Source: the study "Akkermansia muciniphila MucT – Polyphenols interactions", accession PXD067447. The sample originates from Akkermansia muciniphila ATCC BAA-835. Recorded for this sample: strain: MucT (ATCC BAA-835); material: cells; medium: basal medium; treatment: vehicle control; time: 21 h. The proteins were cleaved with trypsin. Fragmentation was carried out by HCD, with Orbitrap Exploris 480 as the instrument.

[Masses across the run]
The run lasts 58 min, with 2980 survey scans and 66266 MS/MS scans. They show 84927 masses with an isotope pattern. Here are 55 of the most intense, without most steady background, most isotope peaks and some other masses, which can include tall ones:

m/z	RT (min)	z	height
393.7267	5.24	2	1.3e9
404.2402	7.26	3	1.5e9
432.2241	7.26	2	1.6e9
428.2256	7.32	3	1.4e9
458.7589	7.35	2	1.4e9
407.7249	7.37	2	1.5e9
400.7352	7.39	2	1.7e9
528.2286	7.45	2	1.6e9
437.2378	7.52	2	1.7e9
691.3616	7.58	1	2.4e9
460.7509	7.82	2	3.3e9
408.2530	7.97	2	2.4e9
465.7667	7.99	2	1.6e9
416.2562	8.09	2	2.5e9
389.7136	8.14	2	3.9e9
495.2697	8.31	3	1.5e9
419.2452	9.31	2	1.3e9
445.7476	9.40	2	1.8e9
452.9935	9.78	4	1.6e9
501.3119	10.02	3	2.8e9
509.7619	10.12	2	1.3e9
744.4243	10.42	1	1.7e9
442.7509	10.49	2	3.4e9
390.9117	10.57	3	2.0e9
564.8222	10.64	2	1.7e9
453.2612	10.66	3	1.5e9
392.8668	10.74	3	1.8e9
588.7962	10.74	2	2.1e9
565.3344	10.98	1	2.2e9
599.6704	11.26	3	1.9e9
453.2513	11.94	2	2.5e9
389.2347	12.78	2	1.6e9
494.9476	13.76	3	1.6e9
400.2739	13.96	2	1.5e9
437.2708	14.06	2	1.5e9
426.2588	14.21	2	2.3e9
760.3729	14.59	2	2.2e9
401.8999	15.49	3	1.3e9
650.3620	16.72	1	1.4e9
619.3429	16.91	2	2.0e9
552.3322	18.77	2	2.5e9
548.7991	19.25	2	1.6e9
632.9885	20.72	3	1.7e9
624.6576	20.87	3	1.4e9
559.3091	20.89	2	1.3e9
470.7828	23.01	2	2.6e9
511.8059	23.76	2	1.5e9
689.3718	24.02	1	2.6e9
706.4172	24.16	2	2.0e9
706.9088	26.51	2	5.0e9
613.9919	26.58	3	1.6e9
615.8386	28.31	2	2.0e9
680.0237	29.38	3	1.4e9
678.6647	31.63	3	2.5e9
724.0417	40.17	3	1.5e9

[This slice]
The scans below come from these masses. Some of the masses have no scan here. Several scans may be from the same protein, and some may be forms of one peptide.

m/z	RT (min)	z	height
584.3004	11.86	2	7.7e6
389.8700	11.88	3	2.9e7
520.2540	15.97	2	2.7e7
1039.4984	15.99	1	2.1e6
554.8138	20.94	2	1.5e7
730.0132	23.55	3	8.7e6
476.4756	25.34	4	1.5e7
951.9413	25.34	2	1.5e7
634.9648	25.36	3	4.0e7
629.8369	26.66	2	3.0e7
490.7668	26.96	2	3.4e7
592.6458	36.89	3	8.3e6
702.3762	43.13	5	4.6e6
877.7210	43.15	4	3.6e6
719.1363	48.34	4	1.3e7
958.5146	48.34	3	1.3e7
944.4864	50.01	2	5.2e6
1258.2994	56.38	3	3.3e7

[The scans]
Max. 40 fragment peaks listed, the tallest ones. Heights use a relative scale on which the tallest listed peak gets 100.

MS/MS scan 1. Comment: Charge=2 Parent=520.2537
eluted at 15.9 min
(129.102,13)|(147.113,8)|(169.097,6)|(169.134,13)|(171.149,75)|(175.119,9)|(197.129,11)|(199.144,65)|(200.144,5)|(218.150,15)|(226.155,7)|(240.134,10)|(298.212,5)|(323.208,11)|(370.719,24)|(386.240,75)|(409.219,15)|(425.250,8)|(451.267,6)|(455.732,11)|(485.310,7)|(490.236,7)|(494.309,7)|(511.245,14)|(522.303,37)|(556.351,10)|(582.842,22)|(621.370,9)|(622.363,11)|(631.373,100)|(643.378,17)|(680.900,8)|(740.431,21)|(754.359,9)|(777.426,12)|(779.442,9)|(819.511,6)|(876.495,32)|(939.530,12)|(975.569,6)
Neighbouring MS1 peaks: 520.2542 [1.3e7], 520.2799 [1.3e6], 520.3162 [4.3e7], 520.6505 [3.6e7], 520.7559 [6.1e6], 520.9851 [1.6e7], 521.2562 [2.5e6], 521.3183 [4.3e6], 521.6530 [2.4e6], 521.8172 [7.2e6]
Peptide matches:
- ERVMDSFR	90%
Fragment assignments: {"409.219": "y3", "511.245": "precursor-H2O++", "455.732": "y7++", "754.359": "y6", "175.119": "y1"}
Likely interfering peptide: VVVPPKGAAPSAVPAAK (3+), giving y1 147.113, b2 199.144, y2 218.150, b3 298.212, y4 386.240, y5 485.310, y7 643.378, y8 740.431, b9 819.511, y11 939.530

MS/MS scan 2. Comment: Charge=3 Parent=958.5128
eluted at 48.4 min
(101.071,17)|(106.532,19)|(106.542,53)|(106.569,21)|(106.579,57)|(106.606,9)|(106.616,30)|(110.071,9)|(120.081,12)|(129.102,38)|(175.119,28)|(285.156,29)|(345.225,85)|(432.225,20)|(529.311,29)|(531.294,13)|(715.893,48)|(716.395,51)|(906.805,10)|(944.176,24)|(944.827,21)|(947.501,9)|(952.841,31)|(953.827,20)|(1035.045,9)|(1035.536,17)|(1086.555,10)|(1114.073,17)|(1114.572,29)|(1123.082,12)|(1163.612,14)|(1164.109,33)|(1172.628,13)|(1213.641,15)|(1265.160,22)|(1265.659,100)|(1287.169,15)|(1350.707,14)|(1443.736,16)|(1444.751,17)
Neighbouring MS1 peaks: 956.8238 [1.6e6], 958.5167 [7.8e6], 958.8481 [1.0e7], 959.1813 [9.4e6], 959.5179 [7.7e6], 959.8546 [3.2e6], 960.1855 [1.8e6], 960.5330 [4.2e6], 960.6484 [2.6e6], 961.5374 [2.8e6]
Peptide matches:
- GVQFVVGTPGRVMDLMESGALRLDGLR	90%
Fragment assignments: {"345.225": "y3", "716.395": "y13++ iso1", "715.893": "y13++", "129.102": "a2", "1164.109": "y22-NH3++ iso1", "952.841": "precursor-NH3+++", "529.311": "y10++", "285.156": "b3", "1114.572": "y21-NH3++ iso1", "175.119": "y1", "1265.160": "b24++", "432.225": "b4", "101.071": "Q immonium", "1114.073": "y21-NH3++", "1444.751": "b14 iso1", "1443.736": "b14", "1350.707": "y25-NH3++", "1163.612": "y22-NH3++", "531.294": "b5", "120.081": "F immonium", "1035.045": "y19-NH3++"}

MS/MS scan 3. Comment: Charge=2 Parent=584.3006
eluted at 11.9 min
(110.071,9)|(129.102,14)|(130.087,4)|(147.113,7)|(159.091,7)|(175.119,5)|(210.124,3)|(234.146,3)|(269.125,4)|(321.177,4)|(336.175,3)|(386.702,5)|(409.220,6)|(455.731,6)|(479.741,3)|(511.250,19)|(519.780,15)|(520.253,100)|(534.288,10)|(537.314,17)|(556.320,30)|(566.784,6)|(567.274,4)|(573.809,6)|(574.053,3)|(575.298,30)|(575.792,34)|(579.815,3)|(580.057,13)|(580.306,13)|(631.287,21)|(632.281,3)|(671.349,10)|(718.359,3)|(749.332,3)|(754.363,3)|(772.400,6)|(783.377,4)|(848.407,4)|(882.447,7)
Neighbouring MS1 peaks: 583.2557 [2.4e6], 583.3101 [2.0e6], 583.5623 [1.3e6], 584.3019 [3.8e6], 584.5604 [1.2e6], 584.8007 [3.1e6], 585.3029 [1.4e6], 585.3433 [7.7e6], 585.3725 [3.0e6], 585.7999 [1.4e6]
Relative to scan 1, the neutral mass is about 128.09 Da heavier. Shifted by that mass, divided by the ion's charge: scan 1's y3 to 537.314 (y4 here), y6 to 882.447 (y7 here), y7++ to 519.780 (y8++ here).
Peptide matches:
- ERVMDSFRK	99%
Fragment assignments: {"575.792": "precursor-NH3++", "575.298": "precursor-H2O++", "631.287": "b5", "511.250": "b8++", "537.314": "y4", "519.780": "y8++", "129.102": "y1-H2O", "147.113": "y1", "882.447": "y7", "269.125": "b2-NH3", "783.377": "y6", "130.087": "y1-NH3"}

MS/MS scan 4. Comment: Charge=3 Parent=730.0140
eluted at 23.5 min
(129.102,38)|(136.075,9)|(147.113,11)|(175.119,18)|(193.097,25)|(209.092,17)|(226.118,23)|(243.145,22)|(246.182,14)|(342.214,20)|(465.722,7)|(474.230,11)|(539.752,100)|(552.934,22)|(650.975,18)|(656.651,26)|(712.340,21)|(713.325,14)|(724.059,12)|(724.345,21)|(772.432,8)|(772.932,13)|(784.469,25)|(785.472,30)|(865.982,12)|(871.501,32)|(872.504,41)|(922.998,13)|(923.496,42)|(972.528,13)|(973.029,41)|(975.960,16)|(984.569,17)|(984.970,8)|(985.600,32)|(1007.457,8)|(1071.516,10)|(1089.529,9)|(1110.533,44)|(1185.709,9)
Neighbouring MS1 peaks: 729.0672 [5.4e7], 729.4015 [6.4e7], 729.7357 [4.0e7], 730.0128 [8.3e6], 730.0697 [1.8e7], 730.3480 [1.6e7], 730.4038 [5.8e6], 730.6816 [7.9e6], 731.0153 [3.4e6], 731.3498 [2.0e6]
Peptide matches:
- GYPVDRLHGDMPQMMRER	60%
Fragment assignments: {"539.752": "y8++", "1110.533": "b10", "656.651": "y16+++", "193.097": "a2", "175.119": "y1", "975.960": "y16-NH3++", "474.230": "y7++", "136.075": "Y immonium", "1007.457": "b17++", "465.722": "y7-NH3++"}

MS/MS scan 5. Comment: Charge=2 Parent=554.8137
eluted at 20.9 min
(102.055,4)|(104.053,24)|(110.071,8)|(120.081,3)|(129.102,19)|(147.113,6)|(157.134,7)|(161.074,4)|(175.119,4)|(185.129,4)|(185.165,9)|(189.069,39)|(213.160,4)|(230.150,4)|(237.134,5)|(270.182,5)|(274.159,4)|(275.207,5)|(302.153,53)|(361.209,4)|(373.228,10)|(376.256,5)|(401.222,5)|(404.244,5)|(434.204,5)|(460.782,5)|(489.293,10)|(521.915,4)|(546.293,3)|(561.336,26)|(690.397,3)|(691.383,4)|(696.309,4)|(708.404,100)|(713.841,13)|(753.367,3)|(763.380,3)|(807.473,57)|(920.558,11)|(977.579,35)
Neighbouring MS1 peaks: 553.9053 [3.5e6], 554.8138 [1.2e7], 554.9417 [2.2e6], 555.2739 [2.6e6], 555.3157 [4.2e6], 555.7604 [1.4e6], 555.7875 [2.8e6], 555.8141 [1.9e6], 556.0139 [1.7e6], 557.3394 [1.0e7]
Peptide matches:
- MGLVFANTKK	99%
Fragment assignments: {"708.404": "y6", "807.473": "y7", "302.153": "b3", "189.069": "b2", "977.579": "y9", "561.336": "y5", "104.053": "M immonium", "129.102": "y1-H2O", "920.558": "y8", "373.228": "a4", "489.293": "y9++", "185.165": "LV-CO internal", "147.113": "y1", "404.244": "y7++", "460.782": "y8++", "434.204": "FANT internal", "275.207": "y2", "270.182": "GLV internal", "401.222": "b4", "376.256": "y3", "230.150": "TK internal", "213.160": "LV internal", "691.383": "y6-NH3", "161.074": "a2", "274.159": "a3", "120.081": "F immonium", "690.397": "y6-H2O"}

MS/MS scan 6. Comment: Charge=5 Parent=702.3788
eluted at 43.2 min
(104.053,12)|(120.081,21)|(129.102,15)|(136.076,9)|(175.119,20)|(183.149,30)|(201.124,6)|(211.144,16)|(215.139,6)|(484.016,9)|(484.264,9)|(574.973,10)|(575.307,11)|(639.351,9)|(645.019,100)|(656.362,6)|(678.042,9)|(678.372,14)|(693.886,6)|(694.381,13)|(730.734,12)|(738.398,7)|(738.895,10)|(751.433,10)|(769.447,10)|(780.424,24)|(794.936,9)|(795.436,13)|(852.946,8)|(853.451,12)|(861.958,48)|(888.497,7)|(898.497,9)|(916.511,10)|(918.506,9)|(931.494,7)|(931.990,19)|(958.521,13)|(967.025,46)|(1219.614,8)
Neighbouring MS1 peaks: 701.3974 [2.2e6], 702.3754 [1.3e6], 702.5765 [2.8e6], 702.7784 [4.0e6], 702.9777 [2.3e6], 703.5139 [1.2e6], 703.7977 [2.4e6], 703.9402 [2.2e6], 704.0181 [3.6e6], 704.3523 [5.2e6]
Peptide matches:
- EVDKLALFMDGVSAVPIYGGSSFRPQLDALRR	90%
Fragment assignments: {"645.019": "y17+++", "861.958": "y15++", "967.025": "y17++", "183.149": "PI-CO internal", "780.424": "y14++", "120.081": "F immonium", "175.119": "y1", "211.144": "PI internal", "678.372": "y18+++ iso1", "853.451": "y15-NH3++", "104.053": "M immonium", "730.734": "y20+++", "575.307": "y15+++ iso1", "751.433": "b7-H2O", "769.447": "b7", "574.973": "y15+++", "916.511": "b8", "678.042": "y18+++", "136.076": "Y immonium", "918.506": "y16++", "898.497": "b8-H2O", "852.946": "y15-H2O++", "1219.614": "b11", "656.362": "b6", "201.124": "a2"}

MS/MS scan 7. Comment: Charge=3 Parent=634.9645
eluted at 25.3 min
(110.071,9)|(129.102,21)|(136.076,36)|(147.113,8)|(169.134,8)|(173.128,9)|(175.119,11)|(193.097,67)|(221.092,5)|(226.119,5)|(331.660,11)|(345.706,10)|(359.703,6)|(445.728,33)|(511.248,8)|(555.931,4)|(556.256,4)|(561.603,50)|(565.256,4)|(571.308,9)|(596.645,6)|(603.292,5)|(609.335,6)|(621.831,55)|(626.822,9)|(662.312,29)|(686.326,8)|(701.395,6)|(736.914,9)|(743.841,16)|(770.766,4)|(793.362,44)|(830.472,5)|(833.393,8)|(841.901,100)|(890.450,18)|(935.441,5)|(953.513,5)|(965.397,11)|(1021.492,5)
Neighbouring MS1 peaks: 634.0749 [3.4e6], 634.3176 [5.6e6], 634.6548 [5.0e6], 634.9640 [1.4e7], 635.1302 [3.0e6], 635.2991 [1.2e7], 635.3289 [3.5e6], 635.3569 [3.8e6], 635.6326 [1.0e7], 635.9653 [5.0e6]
Peptide matches:
- GYPVDRLHGDMPQMMR	99%
Fragment assignments: {"841.901": "y14++", "193.097": "a2", "561.603": "y14+++", "136.076": "Y immonium", "662.312": "y5", "743.841": "y12++", "965.397": "y8", "331.660": "y5++", "175.119": "y1", "110.071": "H immonium", "686.326": "y11++", "833.393": "y14-NH3++", "221.092": "b2", "226.119": "PQ internal", "565.256": "y4"}

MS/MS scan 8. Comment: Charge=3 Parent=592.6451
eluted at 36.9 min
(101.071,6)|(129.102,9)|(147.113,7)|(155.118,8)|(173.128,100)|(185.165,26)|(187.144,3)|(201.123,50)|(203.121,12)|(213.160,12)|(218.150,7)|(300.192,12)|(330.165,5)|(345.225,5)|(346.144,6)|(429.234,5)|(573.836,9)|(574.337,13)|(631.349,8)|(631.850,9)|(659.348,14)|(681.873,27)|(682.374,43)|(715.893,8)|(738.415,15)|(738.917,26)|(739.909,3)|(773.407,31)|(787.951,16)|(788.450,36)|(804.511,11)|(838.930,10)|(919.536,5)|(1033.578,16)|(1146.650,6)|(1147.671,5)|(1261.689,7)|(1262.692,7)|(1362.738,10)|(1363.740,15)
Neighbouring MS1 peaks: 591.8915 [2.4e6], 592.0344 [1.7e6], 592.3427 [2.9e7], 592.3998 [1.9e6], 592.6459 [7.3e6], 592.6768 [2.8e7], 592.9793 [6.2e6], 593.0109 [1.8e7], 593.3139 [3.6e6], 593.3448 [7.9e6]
Peptide matches:
- VMDLMESGALRLDGLR	90%
Fragment assignments: {"773.407": "y14++", "659.348": "y12++", "203.121": "a2", "838.930": "y15++", "715.893": "y13++", "346.144": "b3", "345.225": "y3"}
Likely interfering peptide: TVVITDINDFRLGLAK (3+), giving y1 147.113, b2 201.123, y2 218.150, b3 300.192, y7 804.511, y8 919.536, y9 1033.578, y11 1261.689, y12 1362.738

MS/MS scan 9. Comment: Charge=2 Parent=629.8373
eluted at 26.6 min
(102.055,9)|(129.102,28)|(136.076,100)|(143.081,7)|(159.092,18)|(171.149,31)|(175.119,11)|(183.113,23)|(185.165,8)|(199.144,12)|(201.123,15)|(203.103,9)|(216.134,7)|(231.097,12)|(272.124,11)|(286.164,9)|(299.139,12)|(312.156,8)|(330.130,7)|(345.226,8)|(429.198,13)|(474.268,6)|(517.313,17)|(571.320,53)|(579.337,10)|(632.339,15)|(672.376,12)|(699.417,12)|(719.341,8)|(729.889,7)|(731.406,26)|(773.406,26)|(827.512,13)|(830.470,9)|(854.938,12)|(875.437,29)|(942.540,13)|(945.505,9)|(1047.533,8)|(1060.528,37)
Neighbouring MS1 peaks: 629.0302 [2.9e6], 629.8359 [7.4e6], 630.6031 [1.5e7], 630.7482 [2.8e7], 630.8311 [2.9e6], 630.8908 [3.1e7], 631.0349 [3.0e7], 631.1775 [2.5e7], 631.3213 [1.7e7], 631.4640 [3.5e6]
Peptide matches:
- VVDDVVDGLTAR	99%
Fragment assignments: {"1060.528": "y10", "171.149": "a2", "731.406": "y7", "517.313": "y5", "632.339": "y6", "429.198": "b4", "199.144": "b2", "272.124": "VDG internal", "175.119": "y1", "945.505": "y9", "830.470": "y8", "330.130": "VDD internal"}

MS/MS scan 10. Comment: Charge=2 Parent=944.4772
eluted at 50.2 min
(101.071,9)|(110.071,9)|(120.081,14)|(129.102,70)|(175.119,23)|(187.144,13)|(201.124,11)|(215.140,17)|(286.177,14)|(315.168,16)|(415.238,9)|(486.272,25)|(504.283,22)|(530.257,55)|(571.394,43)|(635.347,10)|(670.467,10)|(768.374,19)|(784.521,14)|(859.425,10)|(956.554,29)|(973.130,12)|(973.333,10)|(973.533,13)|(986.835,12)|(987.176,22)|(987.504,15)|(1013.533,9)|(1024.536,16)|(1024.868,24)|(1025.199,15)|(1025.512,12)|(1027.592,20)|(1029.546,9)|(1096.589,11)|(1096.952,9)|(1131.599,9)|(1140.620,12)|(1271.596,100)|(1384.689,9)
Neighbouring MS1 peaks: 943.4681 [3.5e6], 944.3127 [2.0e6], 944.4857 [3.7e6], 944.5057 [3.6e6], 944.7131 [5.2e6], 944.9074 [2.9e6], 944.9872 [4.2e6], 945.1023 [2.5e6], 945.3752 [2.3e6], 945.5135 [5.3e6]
Peptide matches:
- TLAFAIPALECIDPEER	90%
Fragment assignments: {"1271.596": "y11", "530.257": "y4", "486.272": "b5-H2O", "175.119": "y1", "504.283": "b5", "1027.592": "b10", "215.140": "b2", "120.081": "F immonium", "286.177": "b3", "187.144": "a2", "415.238": "b4-H2O", "1384.689": "y12"}

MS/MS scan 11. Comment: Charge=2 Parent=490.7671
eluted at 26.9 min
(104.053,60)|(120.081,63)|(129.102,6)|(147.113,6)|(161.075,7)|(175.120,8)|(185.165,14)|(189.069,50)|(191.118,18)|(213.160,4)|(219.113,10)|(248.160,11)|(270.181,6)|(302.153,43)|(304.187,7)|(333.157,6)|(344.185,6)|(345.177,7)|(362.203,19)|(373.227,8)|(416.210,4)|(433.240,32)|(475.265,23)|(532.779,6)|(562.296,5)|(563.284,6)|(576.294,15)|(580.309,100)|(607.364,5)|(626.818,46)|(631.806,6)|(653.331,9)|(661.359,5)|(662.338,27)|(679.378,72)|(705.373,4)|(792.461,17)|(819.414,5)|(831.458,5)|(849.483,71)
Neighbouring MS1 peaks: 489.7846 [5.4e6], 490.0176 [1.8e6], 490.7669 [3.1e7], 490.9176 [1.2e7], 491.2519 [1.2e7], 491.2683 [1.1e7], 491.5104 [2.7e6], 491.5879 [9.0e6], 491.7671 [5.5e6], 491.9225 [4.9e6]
Against scan 5, the neutral mass is about 128.09 Da lighter. Shared peaks include that scan's b2, b3 and y1. Shifted by that mass: that scan's y3 to 248.160 (y2 here), y5 to 433.240 (y4 here), y6 to 580.309 (y5 here), y7 to 679.378 (y6 here), y8 to 792.461 (y7 here).
Peptide matches:
- MGLVFANTK	99%
Fragment assignments: {"580.309": "y5", "679.378": "y6", "849.483": "y8", "120.081": "F immonium", "104.053": "M immonium", "189.069": "b2", "302.153": "b3", "433.240": "y4", "362.203": "y3", "191.118": "FA-CO internal", "792.461": "y7", "185.165": "LV-CO internal", "248.160": "y2", "219.113": "FA internal", "161.075": "a2", "345.177": "y3-NH3", "270.181": "GLV internal", "333.157": "FAN internal", "129.102": "y1-H2O", "563.284": "y5-NH3", "147.113": "y1", "562.296": "y5-H2O", "416.210": "y4-NH3", "213.160": "LV internal"}

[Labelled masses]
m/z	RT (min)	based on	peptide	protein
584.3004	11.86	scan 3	ERVMDSFRK	RNA helicase (B2UNH8)
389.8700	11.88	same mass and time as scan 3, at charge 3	ERVMDSFRK	RNA helicase (B2UNH8)
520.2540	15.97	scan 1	ERVMDSFR	RNA helicase (B2UNH8)
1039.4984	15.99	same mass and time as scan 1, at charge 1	ERVMDSFR	RNA helicase (B2UNH8)
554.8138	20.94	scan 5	MGLVFANTKK	RNA helicase (B2UNH8)
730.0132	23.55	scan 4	GYPVDRLHGDMPQMMRER (uncertain)	RNA helicase (B2UNH8), if the peptide is right
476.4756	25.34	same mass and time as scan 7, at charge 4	GYPVDRLHGDMPQMMR	RNA helicase (B2UNH8)
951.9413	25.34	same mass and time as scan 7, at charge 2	GYPVDRLHGDMPQMMR	RNA helicase (B2UNH8)
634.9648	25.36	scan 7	GYPVDRLHGDMPQMMR	RNA helicase (B2UNH8)
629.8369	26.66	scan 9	VVDDVVDGLTAR	RNA helicase (B2UNH8)
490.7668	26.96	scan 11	MGLVFANTK	RNA helicase (B2UNH8)
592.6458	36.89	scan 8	VMDLMESGALRLDGLR	RNA helicase (B2UNH8)
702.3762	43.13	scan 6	EVDKLALFMDGVSAVPIYGGSSFRPQLDALRR	RNA helicase (B2UNH8)
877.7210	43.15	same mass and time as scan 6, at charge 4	EVDKLALFMDGVSAVPIYGGSSFRPQLDALRR	RNA helicase (B2UNH8)
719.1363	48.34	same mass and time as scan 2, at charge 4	GVQFVVGTPGRVMDLMESGALRLDGLR	RNA helicase (B2UNH8)
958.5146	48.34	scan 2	GVQFVVGTPGRVMDLMESGALRLDGLR	RNA helicase (B2UNH8)
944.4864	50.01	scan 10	TLAFAIPALECIDPEER	RNA helicase (B2UNH8)
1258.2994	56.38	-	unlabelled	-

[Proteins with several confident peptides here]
- Scans 1, 2, 3, 5, 6, 7, 8, 9, 10 and 11: 10 peptides of RNA helicase (Amuc_0452, B2UNH8). These scans cover residues 56-72, 92-150 and 246-292 of its 604 residues. Scan 4 may belong here too.